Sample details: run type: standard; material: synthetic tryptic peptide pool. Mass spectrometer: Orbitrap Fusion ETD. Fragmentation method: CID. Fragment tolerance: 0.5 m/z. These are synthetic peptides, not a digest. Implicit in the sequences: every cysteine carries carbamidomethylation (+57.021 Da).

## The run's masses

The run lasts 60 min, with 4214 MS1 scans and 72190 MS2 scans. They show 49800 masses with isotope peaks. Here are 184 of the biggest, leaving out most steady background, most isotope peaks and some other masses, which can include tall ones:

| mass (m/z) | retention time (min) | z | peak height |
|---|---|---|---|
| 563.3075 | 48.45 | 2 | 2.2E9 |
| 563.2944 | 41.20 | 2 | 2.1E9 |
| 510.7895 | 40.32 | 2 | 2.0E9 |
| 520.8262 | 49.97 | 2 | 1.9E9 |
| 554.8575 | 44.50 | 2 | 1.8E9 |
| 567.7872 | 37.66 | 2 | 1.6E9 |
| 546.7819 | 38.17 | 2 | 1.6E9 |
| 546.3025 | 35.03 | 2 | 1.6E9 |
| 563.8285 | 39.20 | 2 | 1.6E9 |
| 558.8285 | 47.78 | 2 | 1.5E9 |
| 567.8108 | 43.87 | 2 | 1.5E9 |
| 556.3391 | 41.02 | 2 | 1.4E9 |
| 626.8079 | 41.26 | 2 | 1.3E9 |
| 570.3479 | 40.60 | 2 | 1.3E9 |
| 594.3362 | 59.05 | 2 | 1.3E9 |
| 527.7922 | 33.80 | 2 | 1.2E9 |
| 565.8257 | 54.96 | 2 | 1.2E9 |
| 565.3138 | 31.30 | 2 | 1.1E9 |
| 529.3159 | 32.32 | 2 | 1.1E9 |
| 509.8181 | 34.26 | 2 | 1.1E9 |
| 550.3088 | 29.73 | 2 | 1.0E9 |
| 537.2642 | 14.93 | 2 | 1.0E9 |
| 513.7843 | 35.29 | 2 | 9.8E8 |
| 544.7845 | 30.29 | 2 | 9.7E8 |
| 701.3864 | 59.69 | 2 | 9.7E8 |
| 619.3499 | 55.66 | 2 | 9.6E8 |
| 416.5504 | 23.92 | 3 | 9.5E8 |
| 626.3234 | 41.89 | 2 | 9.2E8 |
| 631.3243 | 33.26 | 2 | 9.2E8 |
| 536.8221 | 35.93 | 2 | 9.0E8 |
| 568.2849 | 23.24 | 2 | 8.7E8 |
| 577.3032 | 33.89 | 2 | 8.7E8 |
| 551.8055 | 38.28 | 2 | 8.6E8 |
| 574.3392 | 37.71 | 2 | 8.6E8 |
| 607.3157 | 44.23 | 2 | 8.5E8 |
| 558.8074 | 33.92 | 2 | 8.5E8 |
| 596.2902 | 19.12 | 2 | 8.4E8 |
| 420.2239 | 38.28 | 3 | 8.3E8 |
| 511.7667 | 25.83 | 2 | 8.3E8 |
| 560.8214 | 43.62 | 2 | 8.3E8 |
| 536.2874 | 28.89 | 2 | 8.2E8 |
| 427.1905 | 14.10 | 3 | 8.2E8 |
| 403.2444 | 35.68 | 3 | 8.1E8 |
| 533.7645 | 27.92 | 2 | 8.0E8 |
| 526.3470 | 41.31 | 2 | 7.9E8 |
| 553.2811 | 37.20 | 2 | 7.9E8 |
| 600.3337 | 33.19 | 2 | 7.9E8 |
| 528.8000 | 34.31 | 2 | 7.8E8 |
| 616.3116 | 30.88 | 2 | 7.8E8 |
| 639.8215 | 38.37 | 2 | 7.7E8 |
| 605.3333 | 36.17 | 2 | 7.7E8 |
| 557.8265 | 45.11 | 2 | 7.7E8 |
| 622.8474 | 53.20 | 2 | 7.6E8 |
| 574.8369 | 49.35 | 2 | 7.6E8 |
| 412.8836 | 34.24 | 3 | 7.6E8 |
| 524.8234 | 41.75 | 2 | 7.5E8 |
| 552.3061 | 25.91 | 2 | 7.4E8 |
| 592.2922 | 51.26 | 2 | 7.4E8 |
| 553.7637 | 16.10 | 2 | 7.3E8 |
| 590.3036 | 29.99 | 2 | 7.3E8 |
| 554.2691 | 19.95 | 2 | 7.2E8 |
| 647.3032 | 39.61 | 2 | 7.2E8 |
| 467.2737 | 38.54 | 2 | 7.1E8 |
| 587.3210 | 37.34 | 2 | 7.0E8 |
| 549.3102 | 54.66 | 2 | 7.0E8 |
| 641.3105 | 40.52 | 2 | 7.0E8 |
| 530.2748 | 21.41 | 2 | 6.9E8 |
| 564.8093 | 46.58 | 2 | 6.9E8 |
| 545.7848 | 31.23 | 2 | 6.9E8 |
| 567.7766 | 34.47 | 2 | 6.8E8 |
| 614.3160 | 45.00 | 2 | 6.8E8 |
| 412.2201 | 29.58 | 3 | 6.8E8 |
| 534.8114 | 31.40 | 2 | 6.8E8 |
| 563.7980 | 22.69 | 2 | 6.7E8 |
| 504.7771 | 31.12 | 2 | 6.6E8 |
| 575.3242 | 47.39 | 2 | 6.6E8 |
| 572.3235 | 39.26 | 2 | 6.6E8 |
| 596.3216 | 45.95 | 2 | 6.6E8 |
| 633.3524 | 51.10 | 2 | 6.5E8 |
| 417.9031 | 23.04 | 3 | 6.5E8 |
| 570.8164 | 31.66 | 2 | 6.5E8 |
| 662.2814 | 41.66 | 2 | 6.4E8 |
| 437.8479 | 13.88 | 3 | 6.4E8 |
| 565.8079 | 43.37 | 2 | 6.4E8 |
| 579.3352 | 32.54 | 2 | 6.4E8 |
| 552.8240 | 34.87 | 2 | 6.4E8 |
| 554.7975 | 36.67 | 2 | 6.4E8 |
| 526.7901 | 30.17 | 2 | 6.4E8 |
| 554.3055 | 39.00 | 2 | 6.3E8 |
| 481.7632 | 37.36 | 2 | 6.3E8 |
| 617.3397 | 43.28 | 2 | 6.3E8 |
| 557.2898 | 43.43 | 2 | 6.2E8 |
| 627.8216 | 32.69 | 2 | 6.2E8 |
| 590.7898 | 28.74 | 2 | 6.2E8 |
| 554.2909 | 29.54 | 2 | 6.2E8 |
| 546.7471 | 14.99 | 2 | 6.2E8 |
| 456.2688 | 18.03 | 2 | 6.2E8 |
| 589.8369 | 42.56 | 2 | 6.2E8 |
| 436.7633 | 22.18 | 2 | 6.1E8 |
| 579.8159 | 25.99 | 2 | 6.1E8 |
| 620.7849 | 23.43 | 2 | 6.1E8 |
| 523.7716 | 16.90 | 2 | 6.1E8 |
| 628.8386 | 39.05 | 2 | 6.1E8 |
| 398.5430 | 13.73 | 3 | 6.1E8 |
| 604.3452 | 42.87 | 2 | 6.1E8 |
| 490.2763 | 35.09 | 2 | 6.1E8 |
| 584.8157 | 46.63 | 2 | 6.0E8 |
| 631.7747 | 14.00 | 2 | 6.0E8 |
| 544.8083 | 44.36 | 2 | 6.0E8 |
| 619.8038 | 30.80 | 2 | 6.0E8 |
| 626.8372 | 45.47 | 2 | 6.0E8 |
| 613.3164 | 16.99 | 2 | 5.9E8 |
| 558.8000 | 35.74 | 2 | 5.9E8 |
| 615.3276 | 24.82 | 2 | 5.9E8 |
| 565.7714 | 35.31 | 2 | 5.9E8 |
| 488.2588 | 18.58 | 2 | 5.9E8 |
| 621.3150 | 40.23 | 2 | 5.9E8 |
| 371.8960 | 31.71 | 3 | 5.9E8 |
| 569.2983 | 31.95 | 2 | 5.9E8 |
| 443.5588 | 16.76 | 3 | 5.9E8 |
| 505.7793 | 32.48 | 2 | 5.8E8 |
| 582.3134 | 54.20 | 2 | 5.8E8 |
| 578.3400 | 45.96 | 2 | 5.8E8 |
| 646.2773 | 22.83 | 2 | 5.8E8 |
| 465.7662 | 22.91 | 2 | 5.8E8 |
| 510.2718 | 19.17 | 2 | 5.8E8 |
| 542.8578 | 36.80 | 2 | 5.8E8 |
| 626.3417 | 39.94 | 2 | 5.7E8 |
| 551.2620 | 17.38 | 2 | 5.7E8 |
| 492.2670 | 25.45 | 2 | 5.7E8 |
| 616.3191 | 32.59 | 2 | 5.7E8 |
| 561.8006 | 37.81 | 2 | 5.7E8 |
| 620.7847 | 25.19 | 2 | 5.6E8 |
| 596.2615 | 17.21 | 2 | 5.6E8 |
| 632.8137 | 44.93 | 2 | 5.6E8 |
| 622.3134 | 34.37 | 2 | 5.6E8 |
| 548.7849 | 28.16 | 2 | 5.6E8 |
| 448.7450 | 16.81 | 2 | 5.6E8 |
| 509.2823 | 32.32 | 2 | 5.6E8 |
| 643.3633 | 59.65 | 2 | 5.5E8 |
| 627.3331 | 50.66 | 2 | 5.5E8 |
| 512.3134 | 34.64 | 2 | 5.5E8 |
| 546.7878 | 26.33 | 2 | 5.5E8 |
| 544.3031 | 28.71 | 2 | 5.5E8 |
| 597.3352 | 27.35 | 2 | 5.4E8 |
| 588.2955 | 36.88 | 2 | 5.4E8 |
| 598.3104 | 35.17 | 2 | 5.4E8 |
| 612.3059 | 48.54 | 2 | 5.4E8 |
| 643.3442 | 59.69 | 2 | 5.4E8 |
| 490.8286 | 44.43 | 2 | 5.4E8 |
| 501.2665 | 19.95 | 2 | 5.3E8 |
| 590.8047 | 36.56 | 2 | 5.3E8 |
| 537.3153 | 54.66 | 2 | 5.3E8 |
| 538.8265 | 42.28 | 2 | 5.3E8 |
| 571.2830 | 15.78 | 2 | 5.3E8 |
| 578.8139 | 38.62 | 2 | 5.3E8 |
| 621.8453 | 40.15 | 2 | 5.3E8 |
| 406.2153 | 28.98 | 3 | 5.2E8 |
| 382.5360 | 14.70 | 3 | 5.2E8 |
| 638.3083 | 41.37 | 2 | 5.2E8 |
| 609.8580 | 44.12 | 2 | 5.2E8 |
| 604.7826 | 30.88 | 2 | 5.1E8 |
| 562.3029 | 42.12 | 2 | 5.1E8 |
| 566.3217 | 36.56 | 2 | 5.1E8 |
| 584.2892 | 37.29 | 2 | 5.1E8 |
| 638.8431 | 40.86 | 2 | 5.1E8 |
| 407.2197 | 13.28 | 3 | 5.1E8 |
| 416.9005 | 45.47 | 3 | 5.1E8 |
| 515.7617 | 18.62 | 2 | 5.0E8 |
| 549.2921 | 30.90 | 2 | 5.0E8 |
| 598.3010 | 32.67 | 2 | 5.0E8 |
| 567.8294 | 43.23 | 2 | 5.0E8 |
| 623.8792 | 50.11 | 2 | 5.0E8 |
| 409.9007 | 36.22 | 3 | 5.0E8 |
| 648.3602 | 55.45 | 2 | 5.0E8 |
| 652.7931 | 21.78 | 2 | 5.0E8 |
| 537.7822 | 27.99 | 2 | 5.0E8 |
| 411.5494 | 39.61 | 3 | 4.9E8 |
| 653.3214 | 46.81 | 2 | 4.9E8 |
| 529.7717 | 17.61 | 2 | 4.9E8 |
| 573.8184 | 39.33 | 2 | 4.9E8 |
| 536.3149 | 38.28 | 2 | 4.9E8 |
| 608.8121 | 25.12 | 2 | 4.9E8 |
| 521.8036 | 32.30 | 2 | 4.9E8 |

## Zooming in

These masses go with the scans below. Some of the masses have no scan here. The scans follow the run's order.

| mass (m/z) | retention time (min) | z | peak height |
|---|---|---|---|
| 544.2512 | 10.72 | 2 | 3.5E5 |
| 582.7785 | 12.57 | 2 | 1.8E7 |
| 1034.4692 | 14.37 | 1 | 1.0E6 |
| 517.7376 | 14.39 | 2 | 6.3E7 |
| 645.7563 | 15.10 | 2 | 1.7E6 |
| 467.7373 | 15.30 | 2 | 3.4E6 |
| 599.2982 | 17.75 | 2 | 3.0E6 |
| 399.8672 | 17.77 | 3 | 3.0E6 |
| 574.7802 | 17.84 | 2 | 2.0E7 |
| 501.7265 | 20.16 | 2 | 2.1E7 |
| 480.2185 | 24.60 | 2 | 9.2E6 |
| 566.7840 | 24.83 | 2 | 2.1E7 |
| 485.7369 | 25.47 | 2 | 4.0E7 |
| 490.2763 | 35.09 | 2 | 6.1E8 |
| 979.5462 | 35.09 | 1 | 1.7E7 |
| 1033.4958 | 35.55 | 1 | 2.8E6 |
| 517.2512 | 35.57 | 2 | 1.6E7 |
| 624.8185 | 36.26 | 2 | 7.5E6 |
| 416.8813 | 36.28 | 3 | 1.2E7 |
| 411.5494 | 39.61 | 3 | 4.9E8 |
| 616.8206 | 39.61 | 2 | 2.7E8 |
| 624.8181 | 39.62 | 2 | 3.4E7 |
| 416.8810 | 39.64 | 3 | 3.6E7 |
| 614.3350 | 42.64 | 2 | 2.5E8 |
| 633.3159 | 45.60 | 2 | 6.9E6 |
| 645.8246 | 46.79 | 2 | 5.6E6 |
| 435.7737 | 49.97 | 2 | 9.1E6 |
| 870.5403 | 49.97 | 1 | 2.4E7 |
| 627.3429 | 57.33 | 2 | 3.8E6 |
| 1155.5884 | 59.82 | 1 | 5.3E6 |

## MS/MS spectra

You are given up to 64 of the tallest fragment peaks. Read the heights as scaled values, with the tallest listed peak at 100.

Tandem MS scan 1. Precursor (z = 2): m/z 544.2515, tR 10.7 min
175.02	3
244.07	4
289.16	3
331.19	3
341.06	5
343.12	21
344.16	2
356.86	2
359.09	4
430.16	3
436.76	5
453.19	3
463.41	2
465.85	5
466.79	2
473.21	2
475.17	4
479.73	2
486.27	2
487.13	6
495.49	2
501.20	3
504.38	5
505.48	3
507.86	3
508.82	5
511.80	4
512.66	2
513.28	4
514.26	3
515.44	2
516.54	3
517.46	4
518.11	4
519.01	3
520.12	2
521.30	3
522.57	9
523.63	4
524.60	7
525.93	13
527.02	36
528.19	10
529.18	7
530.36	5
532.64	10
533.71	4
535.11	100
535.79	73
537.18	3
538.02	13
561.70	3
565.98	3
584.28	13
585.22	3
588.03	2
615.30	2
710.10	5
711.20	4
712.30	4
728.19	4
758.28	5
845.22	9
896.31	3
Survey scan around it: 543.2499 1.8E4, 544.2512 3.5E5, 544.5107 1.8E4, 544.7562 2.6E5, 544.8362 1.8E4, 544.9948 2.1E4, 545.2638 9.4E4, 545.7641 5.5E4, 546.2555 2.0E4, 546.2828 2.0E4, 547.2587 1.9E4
Putative peptide: QSCQGPSPAR
Match confidence: 99%
Fragment ions: y1 = 175.02, y3 = 343.12, y4 = 430.16, y5 = 527.02, y6 = 584.28, y7 = 712.30, b3-17 = 359.09, b4-18 = 486.27, b4-17 = 487.13, b7-17 = 728.19, b9-17 = 896.31, parent-18^2+ = 535.11, y5 13C = 528.19, y6 13C = 585.22

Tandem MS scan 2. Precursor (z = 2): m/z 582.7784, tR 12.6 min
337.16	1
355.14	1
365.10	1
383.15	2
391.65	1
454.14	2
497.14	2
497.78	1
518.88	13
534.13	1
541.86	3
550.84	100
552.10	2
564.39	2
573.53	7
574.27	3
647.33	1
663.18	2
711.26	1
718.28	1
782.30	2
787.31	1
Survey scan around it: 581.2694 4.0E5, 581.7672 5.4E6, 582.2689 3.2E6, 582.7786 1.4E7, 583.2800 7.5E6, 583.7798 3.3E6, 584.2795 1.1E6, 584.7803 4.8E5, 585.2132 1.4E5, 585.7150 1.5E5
Putative peptide: [Gln->pyro-Glu]-QATVAM[Oxidation]M[Oxidation]NRK
Match confidence: 90%
Fragment ions: y6 = 782.30

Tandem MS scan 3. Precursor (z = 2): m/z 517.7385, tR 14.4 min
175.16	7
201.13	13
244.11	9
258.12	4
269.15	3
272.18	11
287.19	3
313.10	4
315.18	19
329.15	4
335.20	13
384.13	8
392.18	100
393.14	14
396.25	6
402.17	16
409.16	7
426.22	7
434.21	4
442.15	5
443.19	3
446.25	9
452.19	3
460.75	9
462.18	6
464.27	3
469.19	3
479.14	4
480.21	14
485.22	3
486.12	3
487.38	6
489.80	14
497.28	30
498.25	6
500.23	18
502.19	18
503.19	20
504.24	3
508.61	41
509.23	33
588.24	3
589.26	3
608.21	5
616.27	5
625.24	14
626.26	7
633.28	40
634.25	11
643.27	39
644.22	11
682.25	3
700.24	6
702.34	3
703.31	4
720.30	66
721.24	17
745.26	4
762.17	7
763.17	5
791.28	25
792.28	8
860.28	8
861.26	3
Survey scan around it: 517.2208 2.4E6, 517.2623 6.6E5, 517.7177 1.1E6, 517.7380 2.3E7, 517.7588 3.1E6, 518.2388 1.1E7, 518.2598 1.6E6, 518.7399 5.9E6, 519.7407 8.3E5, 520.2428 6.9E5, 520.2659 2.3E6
Putative peptide: GGEASLQGCR
Match confidence: 99%
Fragment ions: y1 = 175.16, y2 = 335.20, y3 = 392.18, y5 = 633.28, y6 = 720.30, y7 = 791.28, y7^2+ = 396.25, y8^2+ = 460.75, b3 = 244.11, b4 = 315.18, b5 = 402.17, b7 = 643.27, b8 = 700.24, b9 = 860.28, y4-18 = 502.19, y4-17 = 503.19, y5-17 = 616.27, y6-18 = 702.34, y6-17 = 703.31, y9-18^2+ = 480.21, b5-18 = 384.13, b6-18 = 497.28, b7-18 = 625.24, b8-18 = 682.25, a4 = 287.19, parent-18^2+ = 508.61, y3 13C = 393.14, b6-18 13C = 498.25, y4-17 13C = 504.24, y5 13C = 634.25, b7 13C = 644.22, y6 13C = 721.24, y7 13C = 792.28, b9 13C = 861.26

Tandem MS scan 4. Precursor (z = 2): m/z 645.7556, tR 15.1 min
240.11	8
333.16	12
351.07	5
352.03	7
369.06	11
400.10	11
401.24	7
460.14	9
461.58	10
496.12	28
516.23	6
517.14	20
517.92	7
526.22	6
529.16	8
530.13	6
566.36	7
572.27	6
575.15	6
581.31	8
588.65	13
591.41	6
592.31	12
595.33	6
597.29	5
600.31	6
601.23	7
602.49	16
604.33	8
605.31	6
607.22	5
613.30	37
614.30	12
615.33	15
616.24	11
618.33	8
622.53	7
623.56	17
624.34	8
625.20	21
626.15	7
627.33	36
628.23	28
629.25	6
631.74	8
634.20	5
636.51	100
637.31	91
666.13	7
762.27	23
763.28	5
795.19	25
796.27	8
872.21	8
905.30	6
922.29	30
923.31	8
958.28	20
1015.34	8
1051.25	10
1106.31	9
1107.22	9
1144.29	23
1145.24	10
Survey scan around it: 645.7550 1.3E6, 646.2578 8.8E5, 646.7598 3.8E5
Putative peptide: unassigned

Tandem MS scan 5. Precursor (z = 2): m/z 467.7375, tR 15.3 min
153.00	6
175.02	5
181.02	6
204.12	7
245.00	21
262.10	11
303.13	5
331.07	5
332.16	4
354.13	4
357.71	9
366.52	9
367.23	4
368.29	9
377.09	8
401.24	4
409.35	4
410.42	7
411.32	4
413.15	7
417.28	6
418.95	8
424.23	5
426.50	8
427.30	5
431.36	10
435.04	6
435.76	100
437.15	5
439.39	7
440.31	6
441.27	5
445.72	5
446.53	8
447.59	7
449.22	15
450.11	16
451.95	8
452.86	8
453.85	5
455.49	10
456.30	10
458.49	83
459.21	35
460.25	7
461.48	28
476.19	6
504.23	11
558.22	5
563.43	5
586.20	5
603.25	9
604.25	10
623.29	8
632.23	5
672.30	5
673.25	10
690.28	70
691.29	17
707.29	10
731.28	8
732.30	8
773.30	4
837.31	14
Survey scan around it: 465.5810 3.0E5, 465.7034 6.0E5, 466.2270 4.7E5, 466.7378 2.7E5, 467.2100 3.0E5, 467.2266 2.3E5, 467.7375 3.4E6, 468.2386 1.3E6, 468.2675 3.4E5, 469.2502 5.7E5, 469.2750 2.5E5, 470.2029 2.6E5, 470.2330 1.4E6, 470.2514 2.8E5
Putative peptide: no peptide assigned

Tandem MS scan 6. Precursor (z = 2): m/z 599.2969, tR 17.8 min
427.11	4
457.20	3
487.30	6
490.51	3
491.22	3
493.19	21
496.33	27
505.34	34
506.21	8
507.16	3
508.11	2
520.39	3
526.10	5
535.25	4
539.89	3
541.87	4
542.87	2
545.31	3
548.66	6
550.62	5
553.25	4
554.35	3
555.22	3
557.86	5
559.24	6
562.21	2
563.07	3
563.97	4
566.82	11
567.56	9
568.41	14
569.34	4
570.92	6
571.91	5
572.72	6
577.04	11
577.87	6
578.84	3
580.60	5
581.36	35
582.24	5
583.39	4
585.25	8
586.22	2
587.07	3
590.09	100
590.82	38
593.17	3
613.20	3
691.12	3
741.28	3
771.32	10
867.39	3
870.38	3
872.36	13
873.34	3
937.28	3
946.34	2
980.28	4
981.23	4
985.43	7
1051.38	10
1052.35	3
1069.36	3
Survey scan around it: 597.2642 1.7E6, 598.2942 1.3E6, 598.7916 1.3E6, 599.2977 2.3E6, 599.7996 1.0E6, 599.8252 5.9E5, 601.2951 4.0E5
Putative peptide: TSHTGEKFYK
Match confidence: 99%
Fragment ions: y3 = 457.20, y4 = 585.25, y6 = 771.32, y7 = 872.36, y8^2+ = 505.34, b4 = 427.11, b6 = 613.20, b7 = 741.28, b9 = 1051.38, y8-18^2+ = 496.33, b8-18 = 870.38, parent-18^2+ = 590.09, y4 13C = 586.22, y7 13C = 873.34, b9 13C = 1052.35

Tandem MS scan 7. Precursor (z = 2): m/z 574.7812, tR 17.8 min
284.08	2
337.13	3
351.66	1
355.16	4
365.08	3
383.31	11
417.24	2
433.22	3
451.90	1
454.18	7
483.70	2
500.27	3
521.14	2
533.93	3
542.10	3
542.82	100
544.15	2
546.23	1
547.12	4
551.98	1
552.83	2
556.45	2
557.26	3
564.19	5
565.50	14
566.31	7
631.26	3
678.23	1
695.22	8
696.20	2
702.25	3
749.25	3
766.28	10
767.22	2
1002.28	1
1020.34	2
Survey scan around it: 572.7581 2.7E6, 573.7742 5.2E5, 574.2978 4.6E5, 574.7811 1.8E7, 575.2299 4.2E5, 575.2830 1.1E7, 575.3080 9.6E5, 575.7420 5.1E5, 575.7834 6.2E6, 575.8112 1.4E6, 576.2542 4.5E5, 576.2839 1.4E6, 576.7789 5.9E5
Putative peptide: [Gln->pyro-Glu]-QATVAMM[Oxidation]NRK
Match confidence: 98%
Fragment ions: y3 = 417.24, y4 = 564.19, y5 = 695.22, y6 = 766.28, y7^2+ = 433.22, y8^2+ = 483.70, b3 = 284.08, b4 = 383.31, b5 = 454.18, y4-18 = 546.23, y4-17 = 547.12, y6-17 = 749.25, b4-18 = 365.08, a4 = 355.16, a6 = 557.26, parent-18^2+ = 565.50, y5 13C = 696.20, y6 13C = 767.22

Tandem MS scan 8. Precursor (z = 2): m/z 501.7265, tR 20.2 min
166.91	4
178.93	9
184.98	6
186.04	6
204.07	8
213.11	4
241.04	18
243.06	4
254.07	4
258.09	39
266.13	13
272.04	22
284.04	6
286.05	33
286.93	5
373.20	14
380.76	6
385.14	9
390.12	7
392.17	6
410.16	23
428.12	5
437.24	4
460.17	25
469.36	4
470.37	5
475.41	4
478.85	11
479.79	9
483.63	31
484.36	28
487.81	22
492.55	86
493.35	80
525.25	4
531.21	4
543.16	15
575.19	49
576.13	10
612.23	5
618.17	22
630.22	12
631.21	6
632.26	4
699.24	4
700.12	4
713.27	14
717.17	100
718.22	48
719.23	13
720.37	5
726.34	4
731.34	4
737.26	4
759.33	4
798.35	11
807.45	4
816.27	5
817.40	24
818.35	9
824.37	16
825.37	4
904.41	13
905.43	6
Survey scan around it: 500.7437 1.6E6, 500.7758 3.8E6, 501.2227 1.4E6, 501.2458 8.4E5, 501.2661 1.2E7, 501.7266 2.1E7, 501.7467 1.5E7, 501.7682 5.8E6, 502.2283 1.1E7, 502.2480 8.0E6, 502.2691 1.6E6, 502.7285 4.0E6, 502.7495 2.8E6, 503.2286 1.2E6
Putative peptide: WVVSHQSC
Match confidence: 99%
Fragment ions: y1 = 178.93, y4 = 531.21, y5 = 618.17, y6 = 717.17, y7 = 816.27, b2 = 286.05, b3 = 385.14, b6 = 737.26, b7 = 824.37, y6-18 = 699.24, y7-18 = 798.35, b7-17 = 807.45, a2 = 258.09, y2 or y4^2+ = 266.13, parent-18^2+ = 492.55, y6 13C = 718.22, b7 13C = 825.37

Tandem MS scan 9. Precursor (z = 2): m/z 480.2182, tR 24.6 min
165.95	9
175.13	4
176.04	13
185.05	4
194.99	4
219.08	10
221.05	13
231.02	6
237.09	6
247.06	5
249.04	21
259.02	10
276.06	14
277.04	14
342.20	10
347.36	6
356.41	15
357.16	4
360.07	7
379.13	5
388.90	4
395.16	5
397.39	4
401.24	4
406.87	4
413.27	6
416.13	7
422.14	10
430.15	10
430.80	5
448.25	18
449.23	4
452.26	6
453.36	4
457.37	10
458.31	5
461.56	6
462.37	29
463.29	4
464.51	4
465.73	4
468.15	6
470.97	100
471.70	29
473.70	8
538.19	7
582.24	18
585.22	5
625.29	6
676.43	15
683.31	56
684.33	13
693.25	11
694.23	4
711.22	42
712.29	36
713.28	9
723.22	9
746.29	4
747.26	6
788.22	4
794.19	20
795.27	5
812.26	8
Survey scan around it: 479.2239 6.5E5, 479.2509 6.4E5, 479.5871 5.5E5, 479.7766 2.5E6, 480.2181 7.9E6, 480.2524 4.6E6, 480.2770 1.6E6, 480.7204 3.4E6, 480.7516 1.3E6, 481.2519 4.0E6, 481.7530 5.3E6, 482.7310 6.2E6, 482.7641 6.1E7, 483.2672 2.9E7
Putative peptide: FTECGKAF
Match confidence: 99%
Fragment ions: y1 = 165.95, y2 = 237.09, y4 = 422.14, y5 = 582.24, y6 = 711.22, y7 = 812.26, b2 = 249.04, b4 = 538.19, b6 = 723.22, b7 = 794.19, y2-18 = 219.08, y6-18 = 693.25, b2-18 = 231.02, b3-18 = 360.07, a2 = 221.05, parent-18^2+ = 470.97

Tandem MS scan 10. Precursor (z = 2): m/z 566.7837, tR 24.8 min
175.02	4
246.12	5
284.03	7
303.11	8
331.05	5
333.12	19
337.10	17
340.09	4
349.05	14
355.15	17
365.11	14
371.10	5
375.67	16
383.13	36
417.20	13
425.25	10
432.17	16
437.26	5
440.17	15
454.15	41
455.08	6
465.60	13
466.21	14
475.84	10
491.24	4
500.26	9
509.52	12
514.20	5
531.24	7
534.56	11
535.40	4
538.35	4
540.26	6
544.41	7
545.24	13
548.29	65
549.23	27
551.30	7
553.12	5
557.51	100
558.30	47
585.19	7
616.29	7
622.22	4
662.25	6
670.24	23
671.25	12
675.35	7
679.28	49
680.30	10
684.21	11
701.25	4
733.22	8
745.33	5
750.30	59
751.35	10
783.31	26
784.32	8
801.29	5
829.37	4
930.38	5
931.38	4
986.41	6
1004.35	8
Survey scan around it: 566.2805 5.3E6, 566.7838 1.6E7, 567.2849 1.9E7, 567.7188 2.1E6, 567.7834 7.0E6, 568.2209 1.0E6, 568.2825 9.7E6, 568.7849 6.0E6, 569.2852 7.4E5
Relative to scan 7, the neutral mass is about 16.00 Da lighter. Shared peaks include scan 7's b3, b4, b5 and y3. Shifted by that mass, divided by the ion's charge: scan 7's y4 to 548.29, y5 to 679.28, y6 to 750.30, y7^2+ to 425.25, y8^2+ to 475.84.
Putative peptide: [Gln->pyro-Glu]-QATVAMMNRK
Match confidence: 99%
Fragment ions: y2 = 303.11, y3 = 417.20, y4 = 548.29, y5 = 679.28, y5^2+ = 340.09, y6 = 750.30, y6^2+ = 375.67, y7^2+ = 425.25, y8^2+ = 475.84, b3 = 284.03, b4 = 383.13, b5 = 454.15, b6 = 585.19, b9 = 986.41, y4-17 = 531.24, y5-17 = 662.25, y6-17 = 733.22, b4-18 = 365.11, b5-17 = 437.26, a4 = 355.15, parent-18^2+ = 557.51, b5 13C = 455.08, y4 13C = 549.23, y5 13C = 680.30, y6 13C = 751.35

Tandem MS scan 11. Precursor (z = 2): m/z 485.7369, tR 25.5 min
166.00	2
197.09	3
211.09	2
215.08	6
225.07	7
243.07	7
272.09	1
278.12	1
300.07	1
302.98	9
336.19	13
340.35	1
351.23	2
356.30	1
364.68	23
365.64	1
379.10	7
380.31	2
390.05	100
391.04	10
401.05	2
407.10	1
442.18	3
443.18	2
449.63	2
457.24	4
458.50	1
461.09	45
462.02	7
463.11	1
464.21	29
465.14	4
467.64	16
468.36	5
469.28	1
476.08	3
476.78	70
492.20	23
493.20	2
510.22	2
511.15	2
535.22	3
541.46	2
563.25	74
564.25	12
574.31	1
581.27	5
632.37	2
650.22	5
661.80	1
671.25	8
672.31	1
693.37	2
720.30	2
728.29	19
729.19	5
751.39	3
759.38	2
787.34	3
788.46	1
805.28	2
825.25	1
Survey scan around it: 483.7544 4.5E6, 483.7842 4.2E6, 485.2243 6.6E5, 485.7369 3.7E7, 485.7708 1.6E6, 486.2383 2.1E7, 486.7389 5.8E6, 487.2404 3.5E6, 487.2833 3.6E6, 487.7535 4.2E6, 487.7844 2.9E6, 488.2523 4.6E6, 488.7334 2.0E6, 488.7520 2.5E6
Putative peptide: ELGPLASHM[Oxidation]
Match confidence: 99%
Fragment ions: y2 = 302.98, y3 = 390.05, y4 = 461.09, y6 = 671.25, y6^2+ = 336.19, y7 = 728.29, y7^2+ = 364.68, b2 = 243.07, b6 = 581.27, b2-18 = 225.07, b4-18 = 379.10, b5-18 = 492.20, b6-18 = 563.25, b7-18 = 650.22, b8-18 = 787.34, a2 = 215.08, parent-18^2+ = 476.78, y3 13C = 391.04, y4 13C = 462.02, b5-18 13C = 493.20, b6-18 13C = 564.25, y6 13C = 672.31, y7 13C = 729.19, b8-18 13C = 788.46

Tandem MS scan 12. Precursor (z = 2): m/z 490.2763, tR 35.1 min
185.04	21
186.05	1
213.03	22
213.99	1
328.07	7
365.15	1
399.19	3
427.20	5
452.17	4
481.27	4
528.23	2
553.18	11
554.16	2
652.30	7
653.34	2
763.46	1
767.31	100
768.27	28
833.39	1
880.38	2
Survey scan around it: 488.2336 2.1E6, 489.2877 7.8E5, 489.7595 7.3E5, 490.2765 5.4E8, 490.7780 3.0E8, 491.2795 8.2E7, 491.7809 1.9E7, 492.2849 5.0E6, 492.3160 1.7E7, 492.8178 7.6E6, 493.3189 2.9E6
Putative peptide: VIDVTSFAK
Match confidence: 99%
Fragment ions: y3 = 365.15, y4 = 452.17, y5 = 553.18, y6 = 652.30, y7 = 767.31, y8 = 880.38, b2 = 213.03, b3 = 328.07, b4 = 427.20, b5 = 528.23, b8 = 833.39, a2 = 185.04, a4 = 399.19, parent-18^2+ = 481.27, y5 13C = 554.16, y6 13C = 653.34, y7 13C = 768.27

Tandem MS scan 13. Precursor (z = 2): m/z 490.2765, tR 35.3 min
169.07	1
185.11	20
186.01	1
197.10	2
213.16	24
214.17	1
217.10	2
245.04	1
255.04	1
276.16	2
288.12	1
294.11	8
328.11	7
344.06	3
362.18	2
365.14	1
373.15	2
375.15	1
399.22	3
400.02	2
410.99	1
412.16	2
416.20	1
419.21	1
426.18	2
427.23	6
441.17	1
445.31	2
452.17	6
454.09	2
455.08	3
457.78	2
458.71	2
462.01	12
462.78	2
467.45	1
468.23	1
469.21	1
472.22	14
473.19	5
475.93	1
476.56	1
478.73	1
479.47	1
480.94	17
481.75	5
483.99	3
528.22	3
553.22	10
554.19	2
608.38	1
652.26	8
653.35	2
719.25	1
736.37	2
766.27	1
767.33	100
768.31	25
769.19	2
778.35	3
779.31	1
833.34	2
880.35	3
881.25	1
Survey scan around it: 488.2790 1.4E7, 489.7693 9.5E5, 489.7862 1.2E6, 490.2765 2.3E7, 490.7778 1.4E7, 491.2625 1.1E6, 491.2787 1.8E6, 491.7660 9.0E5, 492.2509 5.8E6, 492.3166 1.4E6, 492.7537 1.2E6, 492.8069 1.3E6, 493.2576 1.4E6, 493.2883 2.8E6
Same precursor as scan 12 and at about the same time. The peaks in common include scan 12's b4, b5, b8, y4, y5, y6, y7 and y8.
Putative peptide: VIDVTSFAK
Match confidence: 98%
Fragment ions: y4 = 452.17, y5 = 553.22, y6 = 652.26, y7 = 767.33, y8 = 880.35, b2 = 213.16, b3 = 328.11, b4 = 427.23, b5 = 528.22, b8 = 833.34, a2 = 185.11, a4 = 399.22, parent-18^2+ = 480.94, y5 13C = 554.19, y6 13C = 653.35, y7 13C = 768.31, y8 13C = 881.25

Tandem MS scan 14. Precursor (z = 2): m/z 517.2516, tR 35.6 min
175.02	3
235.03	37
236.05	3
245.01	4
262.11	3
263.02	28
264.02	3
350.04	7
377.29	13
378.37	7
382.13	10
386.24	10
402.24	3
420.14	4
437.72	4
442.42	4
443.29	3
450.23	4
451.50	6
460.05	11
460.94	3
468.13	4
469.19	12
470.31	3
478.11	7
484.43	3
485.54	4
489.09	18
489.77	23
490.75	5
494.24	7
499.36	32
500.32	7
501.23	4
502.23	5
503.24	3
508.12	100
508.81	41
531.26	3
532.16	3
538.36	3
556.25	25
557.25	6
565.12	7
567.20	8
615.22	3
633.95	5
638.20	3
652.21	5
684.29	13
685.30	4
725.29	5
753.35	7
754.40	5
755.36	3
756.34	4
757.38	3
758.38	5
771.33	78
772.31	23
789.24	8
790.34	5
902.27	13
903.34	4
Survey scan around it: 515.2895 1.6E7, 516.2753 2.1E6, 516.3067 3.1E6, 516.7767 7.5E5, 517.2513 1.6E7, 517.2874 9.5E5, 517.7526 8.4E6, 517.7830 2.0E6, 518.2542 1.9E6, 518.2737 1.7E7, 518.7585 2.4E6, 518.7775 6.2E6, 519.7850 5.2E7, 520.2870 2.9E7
Putative peptide: DFSQSSHLL
Match confidence: 99%
Fragment ions: y3 = 382.13, y4 = 469.19, y5 = 556.25, y6 = 684.29, y7 = 771.33, b2 = 263.02, b3 = 350.04, b4 = 478.11, b5 = 565.12, b6 = 652.21, b7 = 789.24, b8 = 902.27, y7-18 = 753.35, y7-18^2+ = 377.29, a2 = 235.03, y7^2+ or b7-18^2+ = 386.24, b4-18 or y8^2+ = 460.05, parent-18^2+ = 508.12, y4 13C = 470.31, y5 13C = 557.25, y6 13C = 685.30, y7 13C = 772.31, b7 13C = 790.34, b8 13C = 903.34

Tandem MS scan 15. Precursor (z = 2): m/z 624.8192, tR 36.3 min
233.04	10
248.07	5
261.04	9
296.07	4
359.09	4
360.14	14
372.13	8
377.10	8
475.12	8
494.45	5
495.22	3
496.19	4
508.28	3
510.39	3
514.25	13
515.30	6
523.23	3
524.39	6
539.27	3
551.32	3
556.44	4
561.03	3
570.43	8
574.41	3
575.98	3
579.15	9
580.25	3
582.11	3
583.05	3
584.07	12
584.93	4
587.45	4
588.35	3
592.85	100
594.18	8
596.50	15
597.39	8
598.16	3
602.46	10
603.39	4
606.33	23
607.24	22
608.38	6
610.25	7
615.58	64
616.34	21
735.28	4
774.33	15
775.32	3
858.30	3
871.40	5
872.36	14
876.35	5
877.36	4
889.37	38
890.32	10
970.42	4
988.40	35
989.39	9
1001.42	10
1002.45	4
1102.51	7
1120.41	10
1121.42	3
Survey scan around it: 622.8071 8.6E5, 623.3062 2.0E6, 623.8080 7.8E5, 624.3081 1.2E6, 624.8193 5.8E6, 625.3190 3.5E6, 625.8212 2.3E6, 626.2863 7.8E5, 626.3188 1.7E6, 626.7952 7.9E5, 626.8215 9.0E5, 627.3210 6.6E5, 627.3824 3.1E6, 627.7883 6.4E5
Putative peptide: M[Oxidation]LVDFLHETK
Match confidence: 99%
Fragment ions: y2 = 248.07, y3 = 377.10, y4 = 514.25, y6 = 774.33, y7 = 889.37, y8 = 988.40, y9^2+ = 551.32, b2 = 261.04, b3 = 360.14, b4 = 475.12, b6 = 735.28, b7 = 872.36, b8 = 1001.42, b9 = 1102.51, y3-18 = 359.09, y4-18 = 496.19, y5-17 = 610.25, y7-18 = 871.40, y8-18 = 970.42, a2 = 233.04, a5 = 594.18, parent-18^2+ = 615.58, y4 13C = 515.30, y6 13C = 775.32, y7 13C = 890.32, y8 13C = 989.39, b8 13C = 1002.45

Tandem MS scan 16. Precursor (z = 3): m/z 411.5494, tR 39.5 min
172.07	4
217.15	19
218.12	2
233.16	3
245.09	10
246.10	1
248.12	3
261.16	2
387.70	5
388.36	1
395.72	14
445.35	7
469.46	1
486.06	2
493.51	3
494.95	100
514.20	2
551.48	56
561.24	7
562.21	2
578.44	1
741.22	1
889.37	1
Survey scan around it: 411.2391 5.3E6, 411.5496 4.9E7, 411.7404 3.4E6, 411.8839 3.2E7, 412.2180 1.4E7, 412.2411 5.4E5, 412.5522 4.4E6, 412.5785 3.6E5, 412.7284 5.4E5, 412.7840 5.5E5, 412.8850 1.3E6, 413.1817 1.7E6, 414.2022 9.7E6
Relative to scan 15, the neutral mass is about 16.00 Da lighter. The peaks in common include that scan's y2, y7 and y9^2+. Shifted by that mass: that scan's b2 to 245.09.
Putative peptide: MLVDFLHETK
Match confidence: 99%
Fragment ions: y2 = 248.12, y6^2+ = 387.70, y7 = 889.37, y7^2+ = 445.35, y8^2+ = 494.95, y9^2+ = 551.48, b2 = 245.09, b8^2+ = 493.51, a2 = 217.15

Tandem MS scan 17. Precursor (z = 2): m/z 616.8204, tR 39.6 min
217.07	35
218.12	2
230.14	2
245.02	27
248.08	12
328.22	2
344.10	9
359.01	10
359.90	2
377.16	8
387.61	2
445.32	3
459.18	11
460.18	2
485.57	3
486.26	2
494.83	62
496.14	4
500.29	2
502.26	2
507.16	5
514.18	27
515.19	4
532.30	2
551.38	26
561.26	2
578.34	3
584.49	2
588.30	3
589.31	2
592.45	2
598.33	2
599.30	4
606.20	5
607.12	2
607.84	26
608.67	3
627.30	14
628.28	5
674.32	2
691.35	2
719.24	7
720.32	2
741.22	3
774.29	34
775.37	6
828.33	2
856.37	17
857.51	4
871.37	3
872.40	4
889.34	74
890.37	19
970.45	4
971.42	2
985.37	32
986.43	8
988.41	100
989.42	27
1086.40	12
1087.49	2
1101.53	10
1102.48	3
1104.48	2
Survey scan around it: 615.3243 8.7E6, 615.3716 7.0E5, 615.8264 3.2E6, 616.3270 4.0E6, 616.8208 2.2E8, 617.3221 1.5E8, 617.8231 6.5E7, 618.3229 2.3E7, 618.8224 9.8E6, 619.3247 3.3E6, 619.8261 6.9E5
Same neutral mass as scan 16, at another charge and at about the same time. The peaks in common include scan 16's b2, y2, y6^2+, y7, y7^2+, y8^2+ and y9^2+.
Putative peptide: MLVDFLHETK
Match confidence: 99%
Fragment ions: y2 = 248.08, y3 = 377.16, y4 = 514.18, y5 = 627.30, y6 = 774.29, y6^2+ = 387.61, y7 = 889.34, y7^2+ = 445.32, y8 = 988.41, y8^2+ = 494.83, y9 = 1101.53, y9^2+ = 551.38, b2 = 245.02, b3 = 344.10, b4 = 459.18, b5 = 606.20, b6 = 719.24, b7 = 856.37, b8 = 985.37, b9 = 1086.40, y3-18 = 359.01, y4-18 = 496.14, y7-18 = 871.37, y7-17 = 872.40, y8-18 = 970.45, b5-18 = 588.30, a2 = 217.07, a7 = 828.33, parent-18^2+ = 607.84, y3-18 13C = 359.90, b4 13C = 460.18, y4 13C = 515.19, b5 13C = 607.12, y5 13C = 628.28, b6 13C = 720.32, y6 13C = 775.37, b7 13C = 857.51, y7 13C = 890.37, b8 13C = 986.43, y8 13C = 989.42, b9 13C = 1087.49, y9 13C = 1102.48

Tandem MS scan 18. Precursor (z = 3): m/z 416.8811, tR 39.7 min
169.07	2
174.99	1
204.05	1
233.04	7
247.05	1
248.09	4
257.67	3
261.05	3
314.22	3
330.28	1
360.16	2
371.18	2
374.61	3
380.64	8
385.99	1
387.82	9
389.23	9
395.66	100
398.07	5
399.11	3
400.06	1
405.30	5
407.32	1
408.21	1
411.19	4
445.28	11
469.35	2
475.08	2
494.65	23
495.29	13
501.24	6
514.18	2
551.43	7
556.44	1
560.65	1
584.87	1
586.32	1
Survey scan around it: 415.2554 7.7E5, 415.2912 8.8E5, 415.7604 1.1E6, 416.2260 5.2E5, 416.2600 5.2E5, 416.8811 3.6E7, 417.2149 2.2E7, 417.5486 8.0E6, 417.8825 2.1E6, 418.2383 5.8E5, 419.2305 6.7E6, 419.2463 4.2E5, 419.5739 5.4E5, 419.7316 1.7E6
Same neutral mass as scan 15, at another charge, but 3 min later. The peaks in common include that scan's b2, y2, y4 and y9^2+.
Putative peptide: M[Oxidation]LVDFLHETK
Match confidence: 99%
Fragment ions: y2 = 248.09, y4 = 514.18, y4^2+ = 257.67, y5^2+ = 314.22, y6^2+ = 387.82, y7^2+ = 445.28, y8^2+ = 494.65, y9^2+ = 551.43, b2 = 261.05, b8^2+ = 501.24, a2 = 233.04

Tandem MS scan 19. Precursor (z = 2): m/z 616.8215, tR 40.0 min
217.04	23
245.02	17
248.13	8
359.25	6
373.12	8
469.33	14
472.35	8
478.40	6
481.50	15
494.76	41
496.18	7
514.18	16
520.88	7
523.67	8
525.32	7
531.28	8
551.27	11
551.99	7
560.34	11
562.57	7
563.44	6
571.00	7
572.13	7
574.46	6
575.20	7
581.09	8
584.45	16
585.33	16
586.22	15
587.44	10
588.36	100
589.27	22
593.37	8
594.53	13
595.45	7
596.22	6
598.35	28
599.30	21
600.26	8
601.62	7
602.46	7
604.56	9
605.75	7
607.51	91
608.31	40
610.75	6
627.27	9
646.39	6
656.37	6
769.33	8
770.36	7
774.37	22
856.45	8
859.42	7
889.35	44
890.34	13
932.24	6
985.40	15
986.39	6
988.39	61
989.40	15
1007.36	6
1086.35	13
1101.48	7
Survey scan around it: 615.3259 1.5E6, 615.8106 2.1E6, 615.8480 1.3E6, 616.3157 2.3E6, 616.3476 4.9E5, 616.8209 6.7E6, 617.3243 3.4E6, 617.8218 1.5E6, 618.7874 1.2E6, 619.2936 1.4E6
The same neutral mass as scan 16, at another charge and at about the same time. Shared peaks include that scan's b2, y2, y7, y8^2+ and y9^2+.
Putative peptide: MLVDFLHETK
Match confidence: 99%
Fragment ions: y2 = 248.13, y4 = 514.18, y5 = 627.27, y6 = 774.37, y7 = 889.35, y8 = 988.39, y8^2+ = 494.76, y9 = 1101.48, y9^2+ = 551.27, b2 = 245.02, b7 = 856.45, b8 = 985.40, b9 = 1086.35, y4-18 = 496.18, a2 = 217.04, parent-18^2+ = 607.51, y7 13C = 890.34, b8 13C = 986.39, y8 13C = 989.40

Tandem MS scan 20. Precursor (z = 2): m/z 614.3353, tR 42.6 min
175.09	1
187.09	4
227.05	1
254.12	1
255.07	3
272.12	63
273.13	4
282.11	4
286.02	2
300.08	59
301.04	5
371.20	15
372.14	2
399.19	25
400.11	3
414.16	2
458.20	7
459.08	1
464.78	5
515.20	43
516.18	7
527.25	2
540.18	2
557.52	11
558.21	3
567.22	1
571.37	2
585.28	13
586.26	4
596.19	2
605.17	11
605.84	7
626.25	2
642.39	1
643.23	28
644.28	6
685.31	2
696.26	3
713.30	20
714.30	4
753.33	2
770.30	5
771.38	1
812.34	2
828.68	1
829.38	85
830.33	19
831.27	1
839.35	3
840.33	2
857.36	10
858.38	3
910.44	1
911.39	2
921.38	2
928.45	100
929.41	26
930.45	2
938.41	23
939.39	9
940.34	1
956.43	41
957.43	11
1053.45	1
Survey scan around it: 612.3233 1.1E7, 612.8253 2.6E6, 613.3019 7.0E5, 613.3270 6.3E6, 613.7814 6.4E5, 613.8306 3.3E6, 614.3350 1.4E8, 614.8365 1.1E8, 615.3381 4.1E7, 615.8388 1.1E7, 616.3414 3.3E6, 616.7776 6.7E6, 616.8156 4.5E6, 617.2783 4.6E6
Putative peptide: LWVWQGSVPR
Match confidence: 99%
Fragment ions: y1 = 175.09, y4 = 458.20, y5 = 515.20, y6 = 643.23, y7 = 829.38, y8 = 928.45, y8^2+ = 464.78, b2 = 300.08, b3 = 399.19, b4 = 585.28, b5 = 713.30, b6 = 770.30, b7 = 857.36, b8 = 956.43, b9 = 1053.45, y2-17 = 255.07, b2-18 = 282.11, b5-17 = 696.26, b7-18 = 839.35, b8-18 = 938.41, a5 = 685.31, y2 or a2 = 272.12, y3 or a3 = 371.20, parent-18^2+ = 605.17, b3 13C = 400.11, y4 13C = 459.08, y5 13C = 516.18, b4 13C = 586.26, y6 13C = 644.28, b5 13C = 714.30, b6 13C = 771.38, y7 13C = 830.33, b7 13C = 858.38, y8 13C = 929.41, b8 13C = 957.43

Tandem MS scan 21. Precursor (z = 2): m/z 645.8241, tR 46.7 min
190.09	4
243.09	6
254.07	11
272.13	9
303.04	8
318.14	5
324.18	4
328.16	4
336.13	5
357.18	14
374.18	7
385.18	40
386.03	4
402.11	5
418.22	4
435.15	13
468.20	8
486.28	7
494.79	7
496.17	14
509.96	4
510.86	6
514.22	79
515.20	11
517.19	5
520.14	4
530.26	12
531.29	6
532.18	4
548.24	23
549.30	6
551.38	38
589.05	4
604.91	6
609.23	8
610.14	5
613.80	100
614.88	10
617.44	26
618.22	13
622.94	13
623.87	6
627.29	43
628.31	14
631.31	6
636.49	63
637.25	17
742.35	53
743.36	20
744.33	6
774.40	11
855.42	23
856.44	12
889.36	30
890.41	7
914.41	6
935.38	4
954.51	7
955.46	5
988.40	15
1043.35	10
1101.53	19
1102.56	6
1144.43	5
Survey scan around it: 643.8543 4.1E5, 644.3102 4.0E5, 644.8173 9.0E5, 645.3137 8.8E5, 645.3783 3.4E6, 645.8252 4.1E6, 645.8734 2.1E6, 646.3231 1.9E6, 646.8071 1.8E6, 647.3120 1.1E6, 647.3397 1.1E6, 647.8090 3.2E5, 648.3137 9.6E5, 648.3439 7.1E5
Relative to scan 15, this peptide measures about 42.01 Da heavier. Shared peaks include scan 15's y4, y6, y7, y8 and y9^2+. Moved by the same mass: that scan's b2 to 303.04, b3 to 402.11, b4 to 517.19, b7 to 914.41, b8 to 1043.35.
Putative peptide: [Acetyl]-M[Oxidation]LVDFLHETK
Match confidence: 90%
Fragment ions: y4 = 514.22, y5 = 627.29, y6 = 774.40, y7 = 889.36, y8 = 988.40, y8^2+ = 494.79, y9 = 1101.53, y9^2+ = 551.38, b1 = 190.09, b2 = 303.04, b3 = 402.11, b4 = 517.19, b7 = 914.41, b8 = 1043.35, b9 = 1144.43, y4-18 = 496.17, y5-18 = 609.23, a3 = 374.18, parent-18^2+ = 636.49, y4 13C = 515.20, y5 13C = 628.31, y7 13C = 890.41, y9 13C = 1102.56

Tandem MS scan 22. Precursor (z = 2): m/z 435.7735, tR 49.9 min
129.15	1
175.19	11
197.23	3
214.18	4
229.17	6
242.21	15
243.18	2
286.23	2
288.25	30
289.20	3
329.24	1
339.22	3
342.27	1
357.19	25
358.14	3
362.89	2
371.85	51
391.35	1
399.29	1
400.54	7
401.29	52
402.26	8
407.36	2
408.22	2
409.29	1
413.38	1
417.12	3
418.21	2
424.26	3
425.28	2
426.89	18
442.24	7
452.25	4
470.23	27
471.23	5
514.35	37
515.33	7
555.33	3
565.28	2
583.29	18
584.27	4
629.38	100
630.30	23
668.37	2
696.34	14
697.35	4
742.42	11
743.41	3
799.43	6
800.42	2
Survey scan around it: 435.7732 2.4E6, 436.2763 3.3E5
Putative peptide: AGIDLILR
Match confidence: 99%
Fragment ions: y1 = 175.19, y2 = 288.25, y3 = 401.29, y4 = 514.35, y5 = 629.38, y6 = 742.42, y6^2+ = 371.85, y7 = 799.43, b3 = 242.21, b4 = 357.19, b5 = 470.23, b6 = 583.29, b7 = 696.34, b4-18 = 339.22, b5-18 = 452.25, b6-18 = 565.28, a3 = 214.18, a5 = 442.24, a6 = 555.33, parent-18^2+ = 426.89, b4 13C = 358.14, y3 13C = 402.26, b5 13C = 471.23, y4 13C = 515.33, b6 13C = 584.27, y5 13C = 630.30, b7 13C = 697.35, y6 13C = 743.41, y7 13C = 800.42

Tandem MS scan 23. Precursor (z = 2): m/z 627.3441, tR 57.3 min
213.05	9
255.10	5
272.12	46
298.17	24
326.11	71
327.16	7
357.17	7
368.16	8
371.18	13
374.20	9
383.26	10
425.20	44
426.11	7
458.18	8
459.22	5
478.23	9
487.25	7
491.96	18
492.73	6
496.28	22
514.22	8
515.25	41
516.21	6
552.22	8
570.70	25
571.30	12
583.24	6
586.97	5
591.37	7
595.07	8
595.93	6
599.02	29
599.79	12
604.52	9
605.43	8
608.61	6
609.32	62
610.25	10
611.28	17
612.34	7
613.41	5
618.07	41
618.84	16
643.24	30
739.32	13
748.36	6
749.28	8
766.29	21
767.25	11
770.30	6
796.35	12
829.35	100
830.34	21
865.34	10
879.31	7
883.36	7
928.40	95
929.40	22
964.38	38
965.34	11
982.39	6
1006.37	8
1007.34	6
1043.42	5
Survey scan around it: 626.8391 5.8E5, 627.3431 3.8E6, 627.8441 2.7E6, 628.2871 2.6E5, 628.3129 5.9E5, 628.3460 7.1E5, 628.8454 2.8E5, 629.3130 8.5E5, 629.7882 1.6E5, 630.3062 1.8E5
Compared with scan 20, this peptide measures about 26.02 Da heavier. The peaks in common include that scan's y4, y5, y6, y7 and y8. Shifted by that mass: that scan's b2 to 326.11, b3 to 425.20, b4 to 611.28, b5 to 739.32, b6 to 796.35.
Putative peptide: [Delta:H(2)C(2)]-LWVWQGSVPR
Match confidence: 75%
Fragment ions: y2 = 272.12, y3 = 371.18, y4 = 458.18, y5 = 515.25, y6 = 643.24, y7 = 829.35, y8 = 928.40, b2 = 326.11, b3 = 425.20, b4 = 611.28, b5 = 739.32, b6 = 796.35, b7 = 883.36, b8 = 982.39, y2-17 = 255.10, b7-18 = 865.34, b8-18 = 964.38, a2 = 298.17, a4 = 583.24, parent-18^2+ = 618.07, b3 13C = 426.11, y5 13C = 516.21, b4 13C = 612.34, y7 13C = 830.34, y8 13C = 929.40, b8-18 13C = 965.34

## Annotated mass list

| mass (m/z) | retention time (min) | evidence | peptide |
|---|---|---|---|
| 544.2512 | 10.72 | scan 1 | QSCQGPSPAR |
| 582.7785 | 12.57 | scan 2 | [Gln->pyro-Glu]-QATVAM[Oxidation]M[Oxidation]NRK |
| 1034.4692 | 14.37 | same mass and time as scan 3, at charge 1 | GGEASLQGCR |
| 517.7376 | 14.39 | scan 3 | GGEASLQGCR |
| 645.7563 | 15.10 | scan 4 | unassigned |
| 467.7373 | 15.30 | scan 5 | unassigned |
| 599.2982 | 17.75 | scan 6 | TSHTGEKFYK |
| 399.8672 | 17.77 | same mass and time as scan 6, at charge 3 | TSHTGEKFYK |
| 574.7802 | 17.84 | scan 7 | [Gln->pyro-Glu]-QATVAMM[Oxidation]NRK |
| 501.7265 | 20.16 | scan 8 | WVVSHQSC |
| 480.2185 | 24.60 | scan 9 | FTECGKAF |
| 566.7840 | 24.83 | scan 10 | [Gln->pyro-Glu]-QATVAMMNRK |
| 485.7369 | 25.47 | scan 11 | ELGPLASHM[Oxidation] |
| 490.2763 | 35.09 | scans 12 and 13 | VIDVTSFAK |
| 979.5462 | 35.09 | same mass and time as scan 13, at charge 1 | VIDVTSFAK |
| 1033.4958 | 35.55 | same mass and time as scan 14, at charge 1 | DFSQSSHLL |
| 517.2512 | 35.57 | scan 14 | DFSQSSHLL |
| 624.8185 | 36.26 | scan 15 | M[Oxidation]LVDFLHETK |
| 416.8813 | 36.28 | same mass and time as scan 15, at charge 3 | M[Oxidation]LVDFLHETK |
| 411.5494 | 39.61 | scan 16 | MLVDFLHETK |
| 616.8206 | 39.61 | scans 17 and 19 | MLVDFLHETK |
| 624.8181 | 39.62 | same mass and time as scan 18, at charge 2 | M[Oxidation]LVDFLHETK |
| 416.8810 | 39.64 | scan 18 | M[Oxidation]LVDFLHETK |
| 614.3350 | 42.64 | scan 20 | LWVWQGSVPR |
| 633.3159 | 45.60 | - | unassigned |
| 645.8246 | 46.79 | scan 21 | [Acetyl]-M[Oxidation]LVDFLHETK |
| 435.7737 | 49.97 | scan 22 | AGIDLILR |
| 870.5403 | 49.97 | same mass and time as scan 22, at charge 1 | AGIDLILR |
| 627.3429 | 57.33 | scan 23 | [Delta:H(2)C(2)]-LWVWQGSVPR (uncertain) |
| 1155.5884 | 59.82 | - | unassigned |